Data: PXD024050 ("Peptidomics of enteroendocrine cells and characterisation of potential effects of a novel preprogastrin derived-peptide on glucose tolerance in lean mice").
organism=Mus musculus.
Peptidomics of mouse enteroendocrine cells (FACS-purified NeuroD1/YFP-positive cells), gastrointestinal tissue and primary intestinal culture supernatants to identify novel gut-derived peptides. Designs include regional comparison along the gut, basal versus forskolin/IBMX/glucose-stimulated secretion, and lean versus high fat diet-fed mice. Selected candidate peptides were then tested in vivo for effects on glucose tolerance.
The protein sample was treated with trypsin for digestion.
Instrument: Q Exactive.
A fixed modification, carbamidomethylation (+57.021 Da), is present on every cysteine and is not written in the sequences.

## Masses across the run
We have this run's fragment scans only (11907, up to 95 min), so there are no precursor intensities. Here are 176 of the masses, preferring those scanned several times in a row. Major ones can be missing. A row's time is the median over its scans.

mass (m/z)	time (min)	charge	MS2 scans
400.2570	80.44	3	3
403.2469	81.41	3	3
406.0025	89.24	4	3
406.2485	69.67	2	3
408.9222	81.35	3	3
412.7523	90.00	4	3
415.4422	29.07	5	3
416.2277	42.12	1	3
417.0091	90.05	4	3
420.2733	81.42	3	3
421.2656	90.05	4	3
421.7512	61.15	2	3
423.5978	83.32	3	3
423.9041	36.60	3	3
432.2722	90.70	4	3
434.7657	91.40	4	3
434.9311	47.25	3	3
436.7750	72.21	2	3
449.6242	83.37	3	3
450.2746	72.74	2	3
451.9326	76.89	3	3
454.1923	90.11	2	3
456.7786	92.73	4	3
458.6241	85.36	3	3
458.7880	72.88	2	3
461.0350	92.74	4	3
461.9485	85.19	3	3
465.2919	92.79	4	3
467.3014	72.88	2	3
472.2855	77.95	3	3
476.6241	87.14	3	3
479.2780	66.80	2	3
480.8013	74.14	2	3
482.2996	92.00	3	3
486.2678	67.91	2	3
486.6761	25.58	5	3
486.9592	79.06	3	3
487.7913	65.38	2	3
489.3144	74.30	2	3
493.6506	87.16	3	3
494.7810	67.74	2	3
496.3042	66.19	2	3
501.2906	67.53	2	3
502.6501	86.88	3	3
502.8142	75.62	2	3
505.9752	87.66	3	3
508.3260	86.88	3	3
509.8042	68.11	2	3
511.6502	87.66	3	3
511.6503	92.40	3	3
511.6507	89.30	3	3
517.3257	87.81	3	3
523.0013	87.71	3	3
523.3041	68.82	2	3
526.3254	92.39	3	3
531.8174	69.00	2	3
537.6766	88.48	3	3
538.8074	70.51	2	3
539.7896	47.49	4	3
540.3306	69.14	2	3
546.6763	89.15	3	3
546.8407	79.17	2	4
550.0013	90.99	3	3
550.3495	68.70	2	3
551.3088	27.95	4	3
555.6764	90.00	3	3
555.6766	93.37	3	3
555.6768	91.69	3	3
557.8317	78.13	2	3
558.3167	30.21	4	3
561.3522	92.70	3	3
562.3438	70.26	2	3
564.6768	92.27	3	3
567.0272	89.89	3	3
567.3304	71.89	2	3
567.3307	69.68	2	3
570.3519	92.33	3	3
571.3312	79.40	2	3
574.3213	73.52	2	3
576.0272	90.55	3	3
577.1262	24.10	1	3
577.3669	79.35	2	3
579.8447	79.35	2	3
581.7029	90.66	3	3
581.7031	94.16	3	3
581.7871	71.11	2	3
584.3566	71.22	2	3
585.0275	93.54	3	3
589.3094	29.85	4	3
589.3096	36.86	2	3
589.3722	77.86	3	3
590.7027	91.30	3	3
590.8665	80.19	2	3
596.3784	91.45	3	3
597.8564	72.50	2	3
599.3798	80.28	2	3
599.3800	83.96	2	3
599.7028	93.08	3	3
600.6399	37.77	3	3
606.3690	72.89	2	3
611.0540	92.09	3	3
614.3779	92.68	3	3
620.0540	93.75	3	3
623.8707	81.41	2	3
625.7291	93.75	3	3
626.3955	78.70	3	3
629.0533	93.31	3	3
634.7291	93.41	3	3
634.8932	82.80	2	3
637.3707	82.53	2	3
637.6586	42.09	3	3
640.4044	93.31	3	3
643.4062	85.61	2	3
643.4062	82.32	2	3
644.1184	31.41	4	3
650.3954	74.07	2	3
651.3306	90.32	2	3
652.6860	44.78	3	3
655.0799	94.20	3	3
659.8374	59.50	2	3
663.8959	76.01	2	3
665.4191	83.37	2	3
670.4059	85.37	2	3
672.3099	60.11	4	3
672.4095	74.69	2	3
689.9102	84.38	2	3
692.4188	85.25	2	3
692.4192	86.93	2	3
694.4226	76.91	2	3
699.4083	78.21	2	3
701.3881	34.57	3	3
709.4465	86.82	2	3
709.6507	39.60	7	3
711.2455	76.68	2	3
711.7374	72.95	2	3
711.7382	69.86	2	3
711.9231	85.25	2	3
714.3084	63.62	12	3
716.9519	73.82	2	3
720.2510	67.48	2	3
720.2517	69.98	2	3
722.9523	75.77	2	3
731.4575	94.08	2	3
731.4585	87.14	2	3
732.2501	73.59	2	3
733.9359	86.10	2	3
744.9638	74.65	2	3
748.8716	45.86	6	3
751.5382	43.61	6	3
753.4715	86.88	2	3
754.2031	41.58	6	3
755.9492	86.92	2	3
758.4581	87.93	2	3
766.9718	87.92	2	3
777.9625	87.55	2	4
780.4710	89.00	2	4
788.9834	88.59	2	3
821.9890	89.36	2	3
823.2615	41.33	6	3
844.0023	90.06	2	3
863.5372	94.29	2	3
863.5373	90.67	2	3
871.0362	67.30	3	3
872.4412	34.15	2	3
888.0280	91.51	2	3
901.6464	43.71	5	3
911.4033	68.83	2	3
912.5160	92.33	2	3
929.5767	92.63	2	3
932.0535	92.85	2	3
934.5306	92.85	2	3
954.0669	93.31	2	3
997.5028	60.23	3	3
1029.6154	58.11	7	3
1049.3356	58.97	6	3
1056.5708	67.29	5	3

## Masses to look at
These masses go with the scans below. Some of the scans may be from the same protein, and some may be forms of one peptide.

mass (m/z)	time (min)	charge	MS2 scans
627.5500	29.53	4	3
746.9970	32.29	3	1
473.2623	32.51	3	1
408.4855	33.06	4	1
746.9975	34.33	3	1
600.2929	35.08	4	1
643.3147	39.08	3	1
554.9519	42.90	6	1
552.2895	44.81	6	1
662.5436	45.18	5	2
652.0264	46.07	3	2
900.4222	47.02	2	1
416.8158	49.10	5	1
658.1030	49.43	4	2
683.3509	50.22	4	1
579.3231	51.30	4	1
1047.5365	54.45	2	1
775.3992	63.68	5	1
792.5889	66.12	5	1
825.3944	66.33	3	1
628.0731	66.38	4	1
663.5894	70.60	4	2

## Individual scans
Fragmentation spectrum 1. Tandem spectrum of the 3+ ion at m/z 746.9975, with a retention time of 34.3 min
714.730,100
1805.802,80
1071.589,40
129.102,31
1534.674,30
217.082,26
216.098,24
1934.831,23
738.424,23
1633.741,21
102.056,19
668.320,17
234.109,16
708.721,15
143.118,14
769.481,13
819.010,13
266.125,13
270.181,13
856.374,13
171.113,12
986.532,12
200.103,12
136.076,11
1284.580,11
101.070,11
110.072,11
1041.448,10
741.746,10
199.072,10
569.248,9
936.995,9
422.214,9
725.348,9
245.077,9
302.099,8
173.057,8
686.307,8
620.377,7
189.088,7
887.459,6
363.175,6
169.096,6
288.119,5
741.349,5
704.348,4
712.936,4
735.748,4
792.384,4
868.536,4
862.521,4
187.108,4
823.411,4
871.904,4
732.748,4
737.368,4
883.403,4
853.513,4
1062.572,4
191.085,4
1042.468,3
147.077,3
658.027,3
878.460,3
Marked peaks: 101.07 [Q immonium]; 102.06 [E immonium]; 110.07 [H immonium]; 136.08 [Y immonium]; 173.06 [internal GD]; 200.10 [internal AQ]; 216.10 [y2-H2O]; 217.08 [y2-NH3]; 234.11 [y2]; 245.08 [internal DE]; 266.13 [b2]; 288.12 [y3-NH3]; 302.10 [internal GDE]; 363.18 [b7++]; 422.21 [b4]; 569.25 [b5]; 668.32 [b6]; 686.31 [b13++]; 725.35 [b7]; 792.38 [b8-CH4SO]; 856.37 [b8]; 1041.45 [b10]; 1042.47 [y20-H2O++]; 1284.58 [b12]; 1534.67 [b14]; 1633.74 [b15]; 1805.80 [b17]; 1934.83 [b18]
Ranking:
1. HQGVM(+15.99)VGMGQKDSYVGDEAQS (confidence 99%)
Source protein: Actin, cytoplasmic 1 (Actb, P60710) (or a close relative)

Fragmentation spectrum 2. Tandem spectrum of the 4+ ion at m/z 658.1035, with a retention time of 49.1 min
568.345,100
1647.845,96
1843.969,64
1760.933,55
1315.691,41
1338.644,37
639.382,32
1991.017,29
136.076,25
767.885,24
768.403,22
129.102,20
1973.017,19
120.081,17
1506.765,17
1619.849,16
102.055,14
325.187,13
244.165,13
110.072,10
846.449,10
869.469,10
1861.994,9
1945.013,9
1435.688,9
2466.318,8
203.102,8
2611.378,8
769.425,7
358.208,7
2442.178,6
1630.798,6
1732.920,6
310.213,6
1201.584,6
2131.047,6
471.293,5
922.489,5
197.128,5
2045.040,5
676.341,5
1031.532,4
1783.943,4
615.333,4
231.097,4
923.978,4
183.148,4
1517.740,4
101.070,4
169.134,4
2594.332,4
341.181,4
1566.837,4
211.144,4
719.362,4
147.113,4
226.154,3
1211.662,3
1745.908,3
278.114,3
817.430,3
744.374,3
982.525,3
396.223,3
Marked peaks: 102.06 [E immonium]; 110.07 [H immonium]; 129.10 [y1-H2O]; 136.08 [Y immonium]; 147.11 [y1]; 169.13 [internal PV-CO]; 183.15 [internal PL-CO]; 197.13 [internal PV]; 203.10 [internal TE-CO]; 211.14 [internal PL]; 226.15 [y2-H2O]; 231.10 [internal TE]; 244.17 [y2]; 278.11 [b2]; 310.21 [internal PVL]; 325.19 [internal PLN]; 341.18 [y3-NH3]; 358.21 [y3]; 396.22 [internal APLN]; 471.29 [y4]; 568.35 [y5]; 639.38 [y6]; 676.34 [b5]; 767.89 [b13++]; 846.45 [b7]; 869.47 [y8]; 922.49 [b16-H2O++]; 1031.53 [b18++]; 1201.58 [b10]; 1338.64 [b11]; 1435.69 [b12]; 1517.74 [b13-NH3]; 1619.85 [a14]; 1647.85 [b14]; 1760.93 [b15]; 1783.94 [y16]; 1843.97 [b16-H2O]; 1861.99 [b16]; 1973.02 [b17-H2O]; 1991.02 [b17]; 2045.04 [b18-NH3]; 2466.32 [y22]
Ranking:
1. YNELRVAPEEHPVLLTEAPLNPK (confidence 99%)
Source protein: Actin, cytoplasmic 1 (Actb, P60710) (or a close relative)

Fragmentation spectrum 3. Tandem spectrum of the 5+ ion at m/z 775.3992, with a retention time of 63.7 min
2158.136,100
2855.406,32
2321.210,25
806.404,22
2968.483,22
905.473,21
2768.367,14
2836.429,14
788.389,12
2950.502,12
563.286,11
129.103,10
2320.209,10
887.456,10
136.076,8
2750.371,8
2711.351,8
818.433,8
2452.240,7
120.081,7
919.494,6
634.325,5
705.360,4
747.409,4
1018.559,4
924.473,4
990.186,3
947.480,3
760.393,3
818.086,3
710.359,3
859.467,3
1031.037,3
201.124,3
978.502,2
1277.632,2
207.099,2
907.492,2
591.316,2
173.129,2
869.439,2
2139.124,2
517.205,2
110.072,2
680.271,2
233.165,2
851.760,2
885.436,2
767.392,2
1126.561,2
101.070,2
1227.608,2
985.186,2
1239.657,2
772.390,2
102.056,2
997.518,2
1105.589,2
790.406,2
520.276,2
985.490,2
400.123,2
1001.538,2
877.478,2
Marked peaks: 101.07 [Q immonium]; 102.06 [E immonium]; 129.10 [y1-H2O]; 136.08 [Y immonium]; 173.13 [internal TV-CO]; 201.12 [internal TV]; 520.28 [b4]; 563.29 [y5]; 591.32 [b5]; 634.33 [y6]; 705.36 [b6]; 747.41 [y7]; 788.39 [b7-H2O]; 806.40 [b7]; 818.09 [y22+++]; 818.43 [y8]; 851.76 [y23+++]; 877.48 [a8]; 885.44 [y24+++]; 887.46 [b8-H2O]; 905.47 [b8]; 919.49 [y9]; 985.49 [b27+++]; 990.19 [y28+++]; 1001.54 [b9-NH3]; 1018.56 [b9]; 1031.04 [y19++]; 1105.59 [b10]; 2158.14 [y20]; 2321.21 [y21]; 2452.24 [y22]; 2711.35 [y25]; 2750.37 [y26-H2O]; 2768.37 [y26]; 2855.41 [y27]; 2950.50 [y28-H2O]; 2968.48 [y28]
Ranking:
1. KDLYANTVLSGGTTMYPGIADRMQKEITALAPSTMK (confidence 99%)
Source protein: Actin, cytoplasmic 1 (Actb, P60710) (or a close relative)

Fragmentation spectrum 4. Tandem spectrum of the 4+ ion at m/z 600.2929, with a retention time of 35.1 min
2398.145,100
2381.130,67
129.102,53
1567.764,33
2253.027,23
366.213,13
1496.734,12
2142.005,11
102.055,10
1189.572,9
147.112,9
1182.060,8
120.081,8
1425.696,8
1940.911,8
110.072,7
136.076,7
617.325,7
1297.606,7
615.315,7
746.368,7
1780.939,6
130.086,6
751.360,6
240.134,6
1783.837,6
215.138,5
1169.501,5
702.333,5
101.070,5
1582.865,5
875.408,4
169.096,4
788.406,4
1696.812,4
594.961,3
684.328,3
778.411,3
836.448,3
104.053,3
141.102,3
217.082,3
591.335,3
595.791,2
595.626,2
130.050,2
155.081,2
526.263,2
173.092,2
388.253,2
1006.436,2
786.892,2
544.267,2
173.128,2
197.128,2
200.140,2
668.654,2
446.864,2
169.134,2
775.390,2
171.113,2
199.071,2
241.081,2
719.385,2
Marked peaks: 101.07 [Q immonium]; 102.06 [E immonium]; 104.05 [M immonium]; 120.08 [b2-H2O++]; 129.10 [y1-H2O]; 130.09 [y1-NH3]; 136.08 [Y immonium]; 147.11 [y1]; 240.13 [b2-NH3]; 388.25 [y3]; 526.26 [b5-H2O]; 544.27 [b5]; 595.79 [precursor-H2O++++]; 615.32 [b6]; 617.33 [y5]; 684.33 [b7-H2O]; 702.33 [b7]; 746.37 [y6]; 751.36 [b20+++]; 775.39 [y13-H2O++]; 875.41 [y7]; 1006.44 [y8]; 1169.50 [y9]; 1297.61 [y10]; 1425.70 [y11]; 1496.73 [y12]; 1567.76 [y13]; 1696.81 [y14]; 1783.84 [y15]; 2142.01 [y19]; 2253.03 [y20-NH3]; 2398.15 [precursor]
Ranking:
1. KQAESASEAAKKYMEENDQLK (confidence 99%)
Source protein: B-cell receptor-associated protein 31 (Bcap31, Q61335)

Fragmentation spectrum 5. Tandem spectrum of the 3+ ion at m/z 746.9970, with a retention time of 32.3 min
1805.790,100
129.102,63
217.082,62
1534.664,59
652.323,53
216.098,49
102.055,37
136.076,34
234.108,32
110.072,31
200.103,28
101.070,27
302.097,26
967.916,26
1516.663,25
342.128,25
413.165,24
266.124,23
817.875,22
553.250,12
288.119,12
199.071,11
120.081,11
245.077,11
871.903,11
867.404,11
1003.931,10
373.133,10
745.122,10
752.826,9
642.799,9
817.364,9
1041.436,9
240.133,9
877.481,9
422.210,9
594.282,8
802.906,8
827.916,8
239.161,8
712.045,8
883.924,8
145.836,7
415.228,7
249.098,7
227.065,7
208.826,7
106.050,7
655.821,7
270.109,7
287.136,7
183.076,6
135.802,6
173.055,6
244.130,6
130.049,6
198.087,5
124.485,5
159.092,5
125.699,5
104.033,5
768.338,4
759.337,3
The same precursor as scan 1, but 2 min earlier. A modification may sit on another residue here, which would move the fragments between the two sites. The peaks in common include scan 1's b2, b4, b14, b17 and y2.
Marked peaks: 101.07 [Q immonium]; 102.06 [E immonium]; 106.05 [y1]; 110.07 [H immonium]; 136.08 [Y immonium]; 173.06 [internal GD]; 200.10 [internal AQ]; 216.10 [y2-H2O]; 217.08 [y2-NH3]; 227.07 [internal DE-H2O]; 234.11 [y2]; 244.13 [internal KD]; 245.08 [internal DE]; 249.10 [b2-NH3]; 266.12 [b2]; 287.14 [y3-H2O]; 288.12 [y3-NH3]; 302.10 [internal GDE]; 373.13 [internal GDEA]; 422.21 [b4]; 553.25 [b5]; 642.80 [b12++]; 652.32 [b6]; 759.34 [b14-NH3++]; 817.36 [b15++]; 967.92 [b18++]; 1516.66 [b14-H2O]; 1534.66 [b14]; 1805.79 [b17]
Ranking:
1. HQGVMVGM(+15.99)GQKDSYVGDEAQS (confidence 99%)
Source protein: Actin, cytoplasmic 1 (Actb, P60710) (or a close relative)

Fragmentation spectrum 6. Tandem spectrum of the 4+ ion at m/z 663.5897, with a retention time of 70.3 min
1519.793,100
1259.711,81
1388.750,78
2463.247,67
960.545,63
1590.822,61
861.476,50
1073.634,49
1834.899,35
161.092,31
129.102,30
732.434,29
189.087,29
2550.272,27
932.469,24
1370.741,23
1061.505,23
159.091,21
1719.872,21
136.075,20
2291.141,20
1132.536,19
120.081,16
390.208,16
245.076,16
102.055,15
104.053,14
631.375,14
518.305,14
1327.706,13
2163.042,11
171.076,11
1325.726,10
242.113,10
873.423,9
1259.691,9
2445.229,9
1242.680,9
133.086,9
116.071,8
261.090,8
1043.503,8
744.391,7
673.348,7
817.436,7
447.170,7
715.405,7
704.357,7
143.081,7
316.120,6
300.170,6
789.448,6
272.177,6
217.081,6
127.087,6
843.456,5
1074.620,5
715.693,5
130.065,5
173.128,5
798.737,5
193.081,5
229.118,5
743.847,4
Marked peaks: 102.06 [E immonium]; 104.05 [M immonium]; 159.09 [W immonium]; 161.09 [a2]; 171.08 [b2-H2O]; 189.09 [b2]; 217.08 [internal DE-CO]; 229.12 [internal LD]; 242.11 [b3-H2O]; 245.08 [internal DE]; 261.09 [internal ME]; 272.18 [internal WL-CO]; 300.17 [internal WL]; 390.21 [y3]; 447.17 [internal MEW]; 518.31 [y4]; 704.36 [b8]; 715.41 [y6-NH3]; 732.43 [y6]; 789.45 [a9]; 817.44 [b9]; 843.46 [y7-H2O]; 861.48 [y7]; 932.47 [b10]; 960.55 [y8]; 1043.50 [b11-H2O]; 1061.51 [b11]; 1073.63 [y9]; 1132.54 [b12]; 1242.68 [y10-NH3]; 1259.71 [y10]; 1370.74 [y11-H2O]; 1388.75 [y11]; 1519.79 [y12]; 1590.82 [y13]; 1719.87 [y14]; 1834.90 [y15]; 2163.04 [y19]; 2291.14 [y20]; 2445.23 [y22-H2O]; 2463.25 [y22]; 2550.27 [y23]
Ranking:
1. TSATKGTGLDEAMEWLVETLKSRQ (confidence 99%)
Source protein: ADP-ribosylation factor-like protein 1 (Arl1, P61211)

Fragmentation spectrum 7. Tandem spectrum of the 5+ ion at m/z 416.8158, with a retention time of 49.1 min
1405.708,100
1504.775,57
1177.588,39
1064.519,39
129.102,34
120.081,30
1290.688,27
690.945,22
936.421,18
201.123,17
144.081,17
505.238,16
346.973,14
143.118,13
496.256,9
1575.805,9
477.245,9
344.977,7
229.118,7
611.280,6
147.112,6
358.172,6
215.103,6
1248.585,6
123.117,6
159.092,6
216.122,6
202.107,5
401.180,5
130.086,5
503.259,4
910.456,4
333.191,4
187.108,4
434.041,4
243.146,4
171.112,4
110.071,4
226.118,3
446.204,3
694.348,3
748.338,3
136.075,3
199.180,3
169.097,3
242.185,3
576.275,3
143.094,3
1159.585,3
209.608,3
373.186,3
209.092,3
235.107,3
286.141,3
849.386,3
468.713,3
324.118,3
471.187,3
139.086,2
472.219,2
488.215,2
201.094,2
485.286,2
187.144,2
Marked peaks: 110.07 [H immonium]; 120.08 [F immonium]; 129.10 [y1-H2O]; 130.09 [y1-NH3]; 136.08 [Y immonium]; 143.12 [internal AV-CO]; 147.11 [y1]; 159.09 [W immonium]; 171.11 [internal AV]; 187.11 [internal VD-CO]; 201.12 [internal DI-CO]; 215.10 [internal VD]; 226.12 [b2-NH3]; 229.12 [internal DI]; 242.19 [internal IK]; 243.15 [b2]; 286.14 [internal AVD]; 333.19 [y2]; 358.17 [b3]; 468.71 [y7++]; 477.25 [a4]; 488.22 [b4-NH3]; 496.26 [y3]; 505.24 [b4]; 576.28 [b5]; 611.28 [y4]; 694.35 [y11-H2O++]; 748.34 [y5]; 849.39 [y6]; 910.46 [y15-H2O++]; 936.42 [y7]; 1064.52 [y8]; 1159.59 [y9-H2O]; 1177.59 [y9]; 1290.69 [y10]; 1405.71 [y11]; 1504.78 [y12]; 1575.81 [y13]
Ranking:
1. NKDFAVDIIKSTHDYWK (confidence 99%)
Source protein: Inorganic pyrophosphatase (Ppa1, Q9D819)

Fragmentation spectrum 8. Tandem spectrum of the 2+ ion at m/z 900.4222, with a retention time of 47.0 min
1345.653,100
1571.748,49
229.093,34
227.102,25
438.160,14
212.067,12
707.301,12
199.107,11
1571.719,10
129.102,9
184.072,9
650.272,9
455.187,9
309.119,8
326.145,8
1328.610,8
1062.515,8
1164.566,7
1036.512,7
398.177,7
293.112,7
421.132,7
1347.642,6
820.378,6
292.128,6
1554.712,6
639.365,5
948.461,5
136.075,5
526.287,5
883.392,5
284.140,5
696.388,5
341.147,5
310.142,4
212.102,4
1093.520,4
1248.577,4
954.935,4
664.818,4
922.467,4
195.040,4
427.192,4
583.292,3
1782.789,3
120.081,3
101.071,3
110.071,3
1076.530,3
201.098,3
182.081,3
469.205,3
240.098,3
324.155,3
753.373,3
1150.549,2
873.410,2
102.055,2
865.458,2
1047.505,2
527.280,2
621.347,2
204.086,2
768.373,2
Marked peaks: 101.07 [Q immonium]; 102.06 [E immonium]; 136.08 [Y immonium]; 182.08 [y1]; 199.11 [internal PE-CO]; 201.10 [a2]; 212.07 [b2-NH3]; 212.10 [internal NP]; 227.10 [internal PE]; 229.09 [b2]; 284.14 [internal PW]; 292.13 [y2-H2O]; 293.11 [y2-NH3]; 309.12 [b3-NH3]; 310.14 [y2]; 324.16 [internal PEP]; 326.15 [b3]; 341.15 [internal NPE]; 427.19 [a4]; 438.16 [b4-NH3]; 455.19 [b4]; 469.21 [internal PNEQ]; 650.27 [y5]; 664.82 [y11-NH3++]; 707.30 [y6]; 820.38 [y7]; 948.46 [y8]; 1062.52 [y9]; 1076.53 [b9-NH3]; 1150.55 [b10]; 1248.58 [y10]; 1328.61 [y11-NH3]; 1345.65 [y11]; 1554.71 [y13-NH3]; 1571.75 [y13]
Ranking:
1. NNPEPWNKLGPNEQY (confidence 99%)
Source protein: Cytochrome c oxidase subunit NDUFA4 (Ndufa4, Q62425)

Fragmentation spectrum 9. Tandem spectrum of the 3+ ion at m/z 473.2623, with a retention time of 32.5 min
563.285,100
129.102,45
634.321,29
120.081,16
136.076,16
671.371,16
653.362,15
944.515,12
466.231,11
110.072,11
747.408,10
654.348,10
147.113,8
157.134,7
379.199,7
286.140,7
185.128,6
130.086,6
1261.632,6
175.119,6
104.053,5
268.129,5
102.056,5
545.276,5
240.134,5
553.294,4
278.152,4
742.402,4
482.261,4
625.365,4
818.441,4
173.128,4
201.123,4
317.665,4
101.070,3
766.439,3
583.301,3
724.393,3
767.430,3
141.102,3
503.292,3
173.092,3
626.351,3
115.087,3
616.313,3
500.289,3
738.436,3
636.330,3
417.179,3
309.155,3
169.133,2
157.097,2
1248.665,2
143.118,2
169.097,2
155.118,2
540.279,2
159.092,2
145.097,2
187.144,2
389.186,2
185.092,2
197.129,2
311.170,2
Marked peaks: no ion series assigned
Ranking: unidentified

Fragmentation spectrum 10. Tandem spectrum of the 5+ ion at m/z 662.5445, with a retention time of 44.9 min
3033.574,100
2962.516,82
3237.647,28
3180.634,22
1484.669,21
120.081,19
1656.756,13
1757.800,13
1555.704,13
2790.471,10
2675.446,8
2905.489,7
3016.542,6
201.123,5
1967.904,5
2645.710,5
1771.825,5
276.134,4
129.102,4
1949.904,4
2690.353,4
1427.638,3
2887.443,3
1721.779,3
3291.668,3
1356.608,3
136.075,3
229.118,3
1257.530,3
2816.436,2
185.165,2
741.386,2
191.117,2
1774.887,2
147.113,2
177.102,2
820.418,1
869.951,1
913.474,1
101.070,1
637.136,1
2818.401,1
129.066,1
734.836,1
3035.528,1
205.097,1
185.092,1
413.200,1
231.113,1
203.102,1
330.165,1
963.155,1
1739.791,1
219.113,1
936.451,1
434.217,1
Marked peaks: 101.07 [a2]; 120.08 [F immonium]; 129.07 [b2]; 129.10 [y1-H2O]; 147.11 [y1]; 177.10 [internal GF-CO]; 185.09 [internal PS]; 191.12 [internal FA-CO]; 201.12 [internal SI]; 205.10 [internal GF]; 219.11 [internal FA]; 276.13 [b3]; 2675.45 [y25]; 2690.35 [b26]; 2790.47 [y26]; 2905.49 [y27]; 2962.52 [y28]; 3033.57 [y29]; 3180.63 [y30]; 3237.65 [y31]
Ranking:
1. AGFAGDDAPRAVFPSIVGRPRHQGVMVGMGQK (confidence 90%)
Source protein: Actin, cytoplasmic 1 (Actb, P60710) (or a close relative)

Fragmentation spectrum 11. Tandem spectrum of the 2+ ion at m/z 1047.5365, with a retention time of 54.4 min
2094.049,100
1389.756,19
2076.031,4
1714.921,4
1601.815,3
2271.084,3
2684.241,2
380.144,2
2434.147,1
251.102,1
Marked peaks: 251.10 [b2]; 380.14 [b3]; 1389.76 [y12]; 1714.92 [y15]; 2094.05 [precursor]
Ranking:
1. SYELPDGQVITIGNERFR (confidence 60%)
Source protein: Actin, cytoplasmic 1 (Actb, P60710) (or a close relative), if the peptide is right

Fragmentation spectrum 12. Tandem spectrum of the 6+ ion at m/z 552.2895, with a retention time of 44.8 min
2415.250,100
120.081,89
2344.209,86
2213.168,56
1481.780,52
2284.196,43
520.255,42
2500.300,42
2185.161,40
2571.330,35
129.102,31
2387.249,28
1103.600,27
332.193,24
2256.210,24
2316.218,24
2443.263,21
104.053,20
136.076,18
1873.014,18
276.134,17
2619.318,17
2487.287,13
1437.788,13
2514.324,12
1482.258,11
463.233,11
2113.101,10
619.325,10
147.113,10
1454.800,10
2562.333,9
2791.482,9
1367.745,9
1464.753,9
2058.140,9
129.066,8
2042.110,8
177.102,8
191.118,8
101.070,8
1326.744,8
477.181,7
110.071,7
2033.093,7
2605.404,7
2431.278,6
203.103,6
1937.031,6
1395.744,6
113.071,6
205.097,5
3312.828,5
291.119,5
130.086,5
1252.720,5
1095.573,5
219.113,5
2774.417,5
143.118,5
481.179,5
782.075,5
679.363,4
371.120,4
Same neutral mass as scan 10, in a different charge state and at about the same time. Recurring here: scan 10's b2, b3 and y1.
Marked peaks: 101.07 [a2]; 104.05 [M immonium]; 110.07 [H immonium]; 120.08 [F immonium]; 129.07 [b2]; 129.10 [y1-H2O]; 130.09 [y1-NH3]; 147.11 [y1]; 276.13 [b3]; 332.19 [y3]; 463.23 [y4]; 520.26 [y5]; 619.33 [y6]; 1395.74 [y26++]; 1481.78 [y28++]; 1937.03 [y18]
Ranking:
1. AGFAGDDAPRAVFPSIVGRPRHQGVMVGMGQK (confidence 90%)
Source protein: Actin, cytoplasmic 1 (Actb, P60710) (or a close relative)

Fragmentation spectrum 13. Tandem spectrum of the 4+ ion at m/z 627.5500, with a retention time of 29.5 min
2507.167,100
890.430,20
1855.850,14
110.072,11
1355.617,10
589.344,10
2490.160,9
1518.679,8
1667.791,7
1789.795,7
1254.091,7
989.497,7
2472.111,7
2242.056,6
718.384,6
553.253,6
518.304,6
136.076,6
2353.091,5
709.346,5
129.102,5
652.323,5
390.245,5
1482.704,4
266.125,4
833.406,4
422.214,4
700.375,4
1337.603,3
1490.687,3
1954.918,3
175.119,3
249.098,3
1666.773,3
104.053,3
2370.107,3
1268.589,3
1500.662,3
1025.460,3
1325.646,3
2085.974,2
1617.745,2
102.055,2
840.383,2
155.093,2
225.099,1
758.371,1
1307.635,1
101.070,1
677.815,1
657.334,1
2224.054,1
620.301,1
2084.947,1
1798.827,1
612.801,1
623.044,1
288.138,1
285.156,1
Relative to scan 5, the neutral mass is about 268.20 Da heavier. The peaks in common include that scan's b2, b4, b5 and b6.
Marked peaks: 101.07 [Q immonium]; 102.06 [E immonium]; 104.05 [M immonium]; 110.07 [H immonium]; 136.08 [Y immonium]; 175.12 [y1]; 249.10 [b2-NH3]; 266.13 [b2]; 285.16 [internal QGV]; 288.14 [internal GVM]; 390.25 [y3]; 422.21 [b4]; 518.30 [y4]; 553.25 [b5]; 589.34 [y5]; 620.30 [y11++]; 623.04 [precursor-H2O++++]; 652.32 [b6]; 677.82 [y12++]; 700.38 [y6-H2O]; 709.35 [b7]; 718.38 [y6]; 833.41 [y7]; 840.38 [b8]; 890.43 [y8]; 989.50 [y9]; 1025.46 [b10]; 1254.09 [precursor++]; 1268.59 [b12]; 1337.60 [b13-H2O]; 1355.62 [b13]; 1482.70 [y13]; 1490.69 [a14]; 1500.66 [b14-H2O]; 1518.68 [b14]; 1617.75 [b15]; 1667.79 [y15]; 1789.80 [b17]; 1798.83 [y16]; 1855.85 [y17]; 1954.92 [y18]; 2085.97 [y19]; 2224.05 [y21-H2O]; 2242.06 [y21]; 2353.09 [y22-NH3]; 2370.11 [y22]; 2507.17 [precursor]
Ranking:
1. HQGVMVGMGQKDSYVGDEAQSKR (confidence 99%)
Source protein: Actin, cytoplasmic 1 (Actb, P60710) (or a close relative)

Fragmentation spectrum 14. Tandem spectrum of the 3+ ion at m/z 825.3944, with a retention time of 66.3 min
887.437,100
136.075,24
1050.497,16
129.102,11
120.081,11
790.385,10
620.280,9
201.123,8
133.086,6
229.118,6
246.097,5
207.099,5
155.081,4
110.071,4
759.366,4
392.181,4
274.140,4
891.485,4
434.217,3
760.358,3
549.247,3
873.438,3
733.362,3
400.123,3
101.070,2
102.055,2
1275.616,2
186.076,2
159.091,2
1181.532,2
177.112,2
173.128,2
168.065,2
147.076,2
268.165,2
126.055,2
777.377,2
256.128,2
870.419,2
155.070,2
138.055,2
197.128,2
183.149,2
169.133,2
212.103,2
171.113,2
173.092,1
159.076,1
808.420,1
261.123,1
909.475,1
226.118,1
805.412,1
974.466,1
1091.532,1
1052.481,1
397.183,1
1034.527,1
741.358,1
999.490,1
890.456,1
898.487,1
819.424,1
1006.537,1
Marked peaks: 101.07 [Q immonium]; 136.08 [Y immonium]; 147.08 [y1]; 155.08 [internal PG]; 159.08 [internal GT]; 171.11 [internal GI]; 201.12 [a2]; 229.12 [b2]; 261.12 [internal YP]; 268.17 [internal PGI]; 392.18 [b3]; 434.22 [y3]; 549.25 [y4]; 620.28 [y5]; 733.36 [y6]; 759.37 [b7-H2O]; 760.36 [b7-NH3]; 777.38 [b7]; 790.39 [y7]; 870.42 [y8-NH3]; 873.44 [b8-NH3]; 887.44 [y8]; 890.46 [b8]; 1050.50 [y9]; 1091.53 [b11]; 1181.53 [y10]; 1275.62 [b13-H2O]
Ranking:
1. DLYANTVLSGGTTMYPGIADRMQ (confidence 99%)
Source protein: Actin, cytoplasmic 1 (Actb, P60710) (or a close relative)

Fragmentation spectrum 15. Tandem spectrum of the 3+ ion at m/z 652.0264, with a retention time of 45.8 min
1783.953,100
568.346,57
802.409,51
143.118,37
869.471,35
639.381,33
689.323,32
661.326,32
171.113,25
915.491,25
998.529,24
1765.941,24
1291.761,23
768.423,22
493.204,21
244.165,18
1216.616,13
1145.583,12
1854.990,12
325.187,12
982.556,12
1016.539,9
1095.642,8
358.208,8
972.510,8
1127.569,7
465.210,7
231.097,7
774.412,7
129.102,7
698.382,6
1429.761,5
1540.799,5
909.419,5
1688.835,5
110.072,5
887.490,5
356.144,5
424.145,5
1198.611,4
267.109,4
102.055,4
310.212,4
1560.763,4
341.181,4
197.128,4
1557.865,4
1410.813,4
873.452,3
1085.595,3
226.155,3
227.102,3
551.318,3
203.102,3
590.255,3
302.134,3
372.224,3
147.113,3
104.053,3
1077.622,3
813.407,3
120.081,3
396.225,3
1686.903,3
Against scan 2, this peptide measures about 675.33 Da lighter. Shared peaks include that scan's y1, y2, y3, y5, y6, y8 and y16. Moved by the same mass: scan 2's b14 to 972.51 (b9 here), b15 to 1085.60 (b10 here).
Marked peaks: 102.06 [E immonium]; 110.07 [H immonium]; 129.10 [y1-H2O]; 143.12 [a2]; 147.11 [y1]; 171.11 [b2]; 197.13 [internal PV]; 203.10 [internal TE-CO]; 226.16 [y2-H2O]; 227.10 [internal PE]; 231.10 [internal TE]; 244.17 [y2]; 267.11 [internal EH]; 302.13 [internal TEA]; 310.21 [internal PVL]; 325.19 [internal PLN]; 341.18 [y3-NH3]; 356.14 [internal PEE]; 358.21 [y3]; 396.23 [internal APLN]; 493.20 [internal PEEH]; 551.32 [y5-NH3]; 568.35 [y5]; 590.26 [internal PEEHP]; 639.38 [y6]; 689.32 [internal PEEHPV]; 768.42 [y7]; 869.47 [y8]; 972.51 [b9]; 982.56 [y9]; 1077.62 [y10-H2O]; 1085.60 [b10]; 1095.64 [y10]; 1291.76 [y12]; 1410.81 [y13-H2O]; 1557.87 [y14]; 1686.90 [y15]; 1765.94 [y16-H2O]; 1783.95 [y16]; 1854.99 [y17]
Ranking:
1. VAPEEHPVLLTEAPLNPK (confidence 99%)
Source protein: Actin, cytoplasmic 1 (Actb, P60710) (or a close relative)

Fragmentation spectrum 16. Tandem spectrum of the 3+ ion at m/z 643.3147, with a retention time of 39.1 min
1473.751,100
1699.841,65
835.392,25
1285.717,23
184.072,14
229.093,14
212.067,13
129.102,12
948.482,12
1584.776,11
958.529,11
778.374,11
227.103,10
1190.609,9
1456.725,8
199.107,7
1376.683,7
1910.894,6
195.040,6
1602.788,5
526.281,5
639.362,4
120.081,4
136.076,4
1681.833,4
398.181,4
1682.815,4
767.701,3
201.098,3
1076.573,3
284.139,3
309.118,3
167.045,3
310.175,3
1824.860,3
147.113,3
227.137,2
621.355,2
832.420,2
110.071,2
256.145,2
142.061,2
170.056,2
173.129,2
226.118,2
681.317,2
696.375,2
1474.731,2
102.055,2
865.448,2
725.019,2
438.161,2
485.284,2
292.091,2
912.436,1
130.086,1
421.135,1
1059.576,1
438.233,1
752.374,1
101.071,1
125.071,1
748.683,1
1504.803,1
Against scan 8, this peptide measures about 128.09 Da heavier. Recurring here: that scan's b2. Moved by the same mass: that scan's y1 to 310.18 (y2 here), y2 to 438.23 (y3 here), y5 to 778.37 (y6 here), y6 to 835.39 (y7 here), y7 to 948.48 (y8 here).
Marked peaks: 101.07 [Q immonium]; 102.06 [E immonium]; 129.10 [y1-H2O]; 130.09 [y1-NH3]; 136.08 [Y immonium]; 147.11 [y1]; 199.11 [internal PE-CO]; 201.10 [a2]; 212.07 [b2-NH3]; 227.10 [internal PE]; 229.09 [b2]; 284.14 [y4++]; 309.12 [b3-NH3]; 310.18 [y2]; 398.18 [internal PWN]; 438.16 [b4-NH3]; 438.23 [y3]; 639.36 [internal PWNKL]; 681.32 [y5]; 752.37 [internal PEPWNK]; 778.37 [y6]; 835.39 [y7]; 948.48 [y8]; 1076.57 [y9]; 1190.61 [y10]; 1376.68 [y11]; 1456.73 [y12-NH3]; 1473.75 [y12]; 1584.78 [y13-H2O]; 1602.79 [y13]; 1681.83 [y14-H2O]; 1682.82 [y14-NH3]; 1699.84 [y14]
Ranking:
1. NNPEPWNKLGPNEQYK (confidence 99%)
Source protein: Cytochrome c oxidase subunit NDUFA4 (Ndufa4, Q62425)

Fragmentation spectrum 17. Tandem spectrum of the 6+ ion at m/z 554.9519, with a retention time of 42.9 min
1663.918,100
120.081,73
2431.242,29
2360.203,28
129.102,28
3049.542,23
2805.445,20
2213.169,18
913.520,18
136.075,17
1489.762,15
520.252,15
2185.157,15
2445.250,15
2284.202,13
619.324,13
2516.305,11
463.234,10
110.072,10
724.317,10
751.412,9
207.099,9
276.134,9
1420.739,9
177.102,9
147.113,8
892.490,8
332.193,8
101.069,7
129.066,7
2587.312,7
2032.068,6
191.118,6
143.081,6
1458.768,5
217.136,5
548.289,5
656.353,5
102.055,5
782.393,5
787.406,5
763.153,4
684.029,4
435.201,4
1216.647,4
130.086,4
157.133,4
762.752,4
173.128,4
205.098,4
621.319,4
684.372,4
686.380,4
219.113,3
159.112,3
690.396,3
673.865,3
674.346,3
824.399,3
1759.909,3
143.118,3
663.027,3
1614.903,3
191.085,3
Relative to scan 12, this peptide measures about 15.97 Da heavier. The peaks in common include that scan's b2, b3, y1, y3, y4, y5 and y6. Moved by the same mass, divided by the ion's charge: that scan's y28++ to 1489.76.
Marked peaks: 101.07 [a2]; 110.07 [H immonium]; 120.08 [F immonium]; 129.07 [b2]; 129.10 [y1-H2O]; 130.09 [y1-NH3]; 147.11 [y1]; 276.13 [b3]; 332.19 [y3]; 463.23 [y4]; 520.25 [y5]; 619.32 [y6]; 684.03 [y19+++]; 1489.76 [y28++]; 2032.07 [y19-H2O]; 2805.45 [b27]; 3049.54 [y29]
Ranking:
1. AGFAGDDAPRAVFPSIVGRPRHQGVM(+15.99)VGMGQK (confidence 85%)
Source protein: Actin, cytoplasmic 1 (Actb, P60710) (or a close relative)

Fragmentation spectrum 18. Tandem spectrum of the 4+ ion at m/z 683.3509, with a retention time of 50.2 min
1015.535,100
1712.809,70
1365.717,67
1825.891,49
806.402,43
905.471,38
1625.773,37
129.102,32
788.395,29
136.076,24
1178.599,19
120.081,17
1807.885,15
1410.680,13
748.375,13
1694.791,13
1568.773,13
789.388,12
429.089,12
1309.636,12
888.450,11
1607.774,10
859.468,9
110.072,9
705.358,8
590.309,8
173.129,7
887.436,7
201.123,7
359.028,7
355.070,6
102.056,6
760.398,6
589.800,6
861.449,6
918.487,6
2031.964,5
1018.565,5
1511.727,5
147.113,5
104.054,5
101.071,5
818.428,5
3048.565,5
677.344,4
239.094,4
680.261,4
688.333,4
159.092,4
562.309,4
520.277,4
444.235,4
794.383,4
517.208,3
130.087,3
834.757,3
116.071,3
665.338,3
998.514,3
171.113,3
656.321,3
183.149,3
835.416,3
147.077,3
Against scan 3, this peptide measures about 1142.59 Da lighter. Recurring here: that scan's b4, b6, b7, b8 and b9. Shifted by that mass: that scan's y20 to 1015.54 (y9 here), y21 to 1178.60 (y10 here), y22 to 1309.64 (y11 here), y25 to 1568.77 (y14 here), y26 to 1625.77 (y15 here).
Marked peaks: 101.07 [Q immonium]; 104.05 [M immonium]; 129.10 [y1-H2O]; 130.09 [y1-NH3]; 136.08 [Y immonium]; 147.11 [y1]; 171.11 [internal GI]; 173.13 [internal TV-CO]; 201.12 [internal TV]; 444.24 [b8-H2O++]; 520.28 [b4]; 562.31 [y4]; 589.80 [y10++]; 677.34 [y5]; 688.33 [b6-NH3]; 705.36 [b6]; 748.38 [y6]; 788.40 [b7-H2O]; 789.39 [b7-NH3]; 806.40 [b7]; 861.45 [y7]; 888.45 [b8-NH3]; 905.47 [b8]; 918.49 [y8]; 998.51 [y9-NH3]; 1015.54 [y9]; 1018.57 [b9]; 1178.60 [y10]; 1309.64 [y11]; 1410.68 [y12]; 1511.73 [y13]; 1568.77 [y14]; 1607.77 [y15-H2O]; 1625.77 [y15]; 1694.79 [y16-H2O]; 1712.81 [y16]; 1807.89 [y17-H2O]; 1825.89 [y17]
Ranking:
1. KDLYANTVLSGGTTMYPGIADRMQK (confidence 90%)
Source protein: Actin, cytoplasmic 1 (Actb, P60710) (or a close relative)

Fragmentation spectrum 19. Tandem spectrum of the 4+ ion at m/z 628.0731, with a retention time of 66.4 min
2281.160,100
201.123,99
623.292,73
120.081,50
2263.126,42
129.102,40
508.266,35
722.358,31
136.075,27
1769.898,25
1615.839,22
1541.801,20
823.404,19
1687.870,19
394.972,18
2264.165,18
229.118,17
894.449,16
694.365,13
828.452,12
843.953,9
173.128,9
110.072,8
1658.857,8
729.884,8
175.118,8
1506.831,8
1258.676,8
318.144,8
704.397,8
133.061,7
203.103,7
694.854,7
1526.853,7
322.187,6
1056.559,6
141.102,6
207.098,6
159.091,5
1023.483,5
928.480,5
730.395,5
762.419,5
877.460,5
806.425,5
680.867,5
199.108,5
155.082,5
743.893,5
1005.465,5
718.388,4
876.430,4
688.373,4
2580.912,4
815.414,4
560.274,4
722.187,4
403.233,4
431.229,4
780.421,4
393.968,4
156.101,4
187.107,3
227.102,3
Marked peaks: 120.08 [F immonium]; 136.08 [Y immonium]; 155.08 [internal PG]; 159.09 [W immonium]; 175.12 [y1]; 201.12 [a2]; 229.12 [b2]; 318.14 [internal PGY]; 322.19 [y2]; 431.23 [internal PGYL]; 508.27 [y3]; 560.27 [y9-NH3++]; 623.29 [y4]; 722.36 [y5]; 743.89 [b13++]; 823.40 [y6]; 843.95 [b15++]; 876.43 [y7-H2O]; 894.45 [y7]; 928.48 [b8]; 1005.47 [y8-H2O]; 1023.48 [y8]; 1056.56 [b9]; 1615.84 [b14]; 1769.90 [b16-H2O]; 2263.13 [y19-H2O]; 2264.17 [y19-NH3]; 2281.16 [y19]
Ranking:
1. DISDVERLKPGYLEATVDWFR (confidence 99%)
Source protein: Inorganic pyrophosphatase (Ppa1, Q9D819)

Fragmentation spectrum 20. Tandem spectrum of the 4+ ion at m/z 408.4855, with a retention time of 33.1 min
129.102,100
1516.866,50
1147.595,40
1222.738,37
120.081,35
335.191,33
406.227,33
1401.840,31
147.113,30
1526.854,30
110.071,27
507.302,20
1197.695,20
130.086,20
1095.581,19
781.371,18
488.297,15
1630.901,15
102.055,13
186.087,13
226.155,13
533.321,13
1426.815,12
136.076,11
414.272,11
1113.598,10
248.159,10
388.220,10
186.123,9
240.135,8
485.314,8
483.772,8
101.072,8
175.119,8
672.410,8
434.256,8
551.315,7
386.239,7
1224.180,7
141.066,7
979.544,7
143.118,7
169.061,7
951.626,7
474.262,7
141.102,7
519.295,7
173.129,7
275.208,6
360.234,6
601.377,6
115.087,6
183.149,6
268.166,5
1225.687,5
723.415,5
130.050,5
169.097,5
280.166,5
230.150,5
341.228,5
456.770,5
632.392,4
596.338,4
Marked peaks: 102.06 [E immonium]; 129.10 [y1-H2O]; 130.09 [y1-NH3]; 147.11 [y1]; 230.15 [y2-H2O]; 248.16 [y2]; 335.19 [y3]; 388.22 [y4-H2O]; 406.23 [y4]; 483.77 [b8-NH3++]; 723.42 [b6-NH3]; 1095.58 [b9-NH3]; 1197.70 [a10]; 1225.69 [b10]; 1401.84 [y12]; 1516.87 [y13]; 1630.90 [precursor]
Ranking:
1. NDLRKLKDELASTK (confidence 90%)
Source protein: B-cell receptor-associated protein 31 (Bcap31, Q61335)

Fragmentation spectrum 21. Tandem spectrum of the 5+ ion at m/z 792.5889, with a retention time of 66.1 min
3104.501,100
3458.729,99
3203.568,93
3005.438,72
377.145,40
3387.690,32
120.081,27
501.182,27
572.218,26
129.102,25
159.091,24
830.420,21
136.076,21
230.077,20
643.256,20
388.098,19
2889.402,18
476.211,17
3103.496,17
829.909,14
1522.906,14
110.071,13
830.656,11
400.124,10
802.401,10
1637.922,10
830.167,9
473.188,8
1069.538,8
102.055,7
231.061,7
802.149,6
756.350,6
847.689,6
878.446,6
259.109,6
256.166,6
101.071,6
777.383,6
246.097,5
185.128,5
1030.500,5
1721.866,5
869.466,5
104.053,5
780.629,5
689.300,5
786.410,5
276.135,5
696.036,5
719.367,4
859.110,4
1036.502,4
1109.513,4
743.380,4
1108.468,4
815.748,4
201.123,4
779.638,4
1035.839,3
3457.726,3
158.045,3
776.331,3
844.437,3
Marked peaks: 104.05 [M immonium]; 120.08 [F immonium]; 158.05 [b1]; 185.13 [internal IA]; 201.12 [internal SI]; 230.08 [internal DN]; 231.06 [internal DD]; 256.17 [internal IAA]; 276.14 [internal AGF]; 388.10 [b3]; 473.19 [a4]; 501.18 [b4]; 572.22 [b5]; 643.26 [b6]; 859.11 [y24+++]; 1522.91 [y14]; 1637.92 [y15]; 3005.44 [y29]; 3104.50 [y30]; 3203.57 [y31]; 3387.69 [y33]; 3458.73 [y34]
Ranking:
1. (+42.01)-DDDIAALVVDNGSGMCKAGFAGDDAPRAVFPSIVGRPR (confidence 90%)
Source protein: Actin, cytoplasmic 1 (Actb, P60710)

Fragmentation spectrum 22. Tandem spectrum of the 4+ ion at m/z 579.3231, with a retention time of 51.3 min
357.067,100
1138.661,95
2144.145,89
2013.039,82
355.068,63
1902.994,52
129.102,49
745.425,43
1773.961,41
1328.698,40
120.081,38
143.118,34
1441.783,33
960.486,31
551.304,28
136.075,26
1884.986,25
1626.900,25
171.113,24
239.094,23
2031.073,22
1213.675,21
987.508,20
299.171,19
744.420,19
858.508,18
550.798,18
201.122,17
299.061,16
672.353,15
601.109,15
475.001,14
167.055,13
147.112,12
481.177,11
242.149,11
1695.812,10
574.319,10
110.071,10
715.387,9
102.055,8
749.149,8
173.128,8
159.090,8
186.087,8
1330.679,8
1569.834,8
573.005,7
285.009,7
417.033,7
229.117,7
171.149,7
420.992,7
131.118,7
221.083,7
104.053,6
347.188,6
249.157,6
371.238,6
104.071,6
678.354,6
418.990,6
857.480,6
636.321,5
Marked peaks: 102.06 [E immonium]; 120.08 [F immonium]; 143.12 [a2]; 171.11 [b2]; 201.12 [internal ID-CO]; 229.12 [internal ID]; 242.15 [internal LQ]; 550.80 [y10++]; 551.30 [b10++]; 715.39 [y19+++]; 987.51 [y9]; 1213.68 [y11]; 1328.70 [y12]; 1441.78 [y13]; 1626.90 [y15]; 1773.96 [y16]; 1884.99 [y17-H2O]; 1902.99 [y17]; 2013.04 [y18-H2O]; 2031.07 [y18]; 2144.15 [y19]
Ranking:
1. AVLQEFGKIDILVNNGGRSQR (confidence 99%)
Source protein: Dehydrogenase/reductase SDR family member 7 (Dhrs7, Q9CXR1)

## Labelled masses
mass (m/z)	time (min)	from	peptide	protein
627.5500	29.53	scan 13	HQGVMVGMGQKDSYVGDEAQSKR	Actb (or a close relative)
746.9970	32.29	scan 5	HQGVMVGM(+15.99)GQKDSYVGDEAQS	Actb (or a close relative)
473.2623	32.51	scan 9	unknown	-
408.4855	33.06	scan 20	NDLRKLKDELASTK	Bcap31
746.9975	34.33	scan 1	HQGVM(+15.99)VGMGQKDSYVGDEAQS	Actb (or a close relative)
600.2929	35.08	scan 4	KQAESASEAAKKYMEENDQLK	Bcap31
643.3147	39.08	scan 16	NNPEPWNKLGPNEQYK	Ndufa4
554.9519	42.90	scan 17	AGFAGDDAPRAVFPSIVGRPRHQGVM(+15.99)VGMGQK	Actb (or a close relative)
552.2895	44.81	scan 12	AGFAGDDAPRAVFPSIVGRPRHQGVMVGMGQK	Actb (or a close relative)
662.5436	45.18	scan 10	AGFAGDDAPRAVFPSIVGRPRHQGVMVGMGQK	Actb (or a close relative)
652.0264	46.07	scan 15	VAPEEHPVLLTEAPLNPK	Actb (or a close relative)
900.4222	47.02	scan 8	NNPEPWNKLGPNEQY	Ndufa4
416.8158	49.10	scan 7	NKDFAVDIIKSTHDYWK	Ppa1
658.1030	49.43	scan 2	YNELRVAPEEHPVLLTEAPLNPK	Actb (or a close relative)
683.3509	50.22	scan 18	KDLYANTVLSGGTTMYPGIADRMQK	Actb (or a close relative)
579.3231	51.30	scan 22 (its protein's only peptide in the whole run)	AVLQEFGKIDILVNNGGRSQR	Dhrs7 (rests on one peptide)
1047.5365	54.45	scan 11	SYELPDGQVITIGNERFR (uncertain)	Actb (or a close relative), if the peptide is right
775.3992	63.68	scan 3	KDLYANTVLSGGTTMYPGIADRMQKEITALAPSTMK	Actb (or a close relative)
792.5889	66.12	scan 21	(+42.01)-DDDIAALVVDNGSGMCKAGFAGDDAPRAVFPSIVGRPR	Actb
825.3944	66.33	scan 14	DLYANTVLSGGTTMYPGIADRMQ	Actb (or a close relative)
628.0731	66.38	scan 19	DISDVERLKPGYLEATVDWFR	Ppa1
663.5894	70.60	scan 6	TSATKGTGLDEAMEWLVETLKSRQ	Arl1

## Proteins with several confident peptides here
- Scans 1, 2, 3, 5, 10, 12, 13, 14, 15, 17, 18 and 21: 9 peptides of Actin, cytoplasmic 1 (Actb, P60710). These scans cover residues 2-62, 91-113 and 291-326 of its 375 residues. 8 of the peptides could also come from a close relative. Scan 11 may belong here too.
- Scans 4 and 20: 2 peptides of B-cell receptor-associated protein 31 (Bcap31, Q61335). These scans cover residues 138-158 and 185-198 of its 245 residues.
- Scans 7 and 19: 2 peptides of Inorganic pyrophosphatase (Ppa1, Q9D819). These scans cover residues 171-191 and 212-228 of its 289 residues.
- Scans 8 and 16: 2 peptides of Cytochrome c oxidase subunit NDUFA4 (Ndufa4, Q62425). These scans cover residues 49-64 of its 82 residues.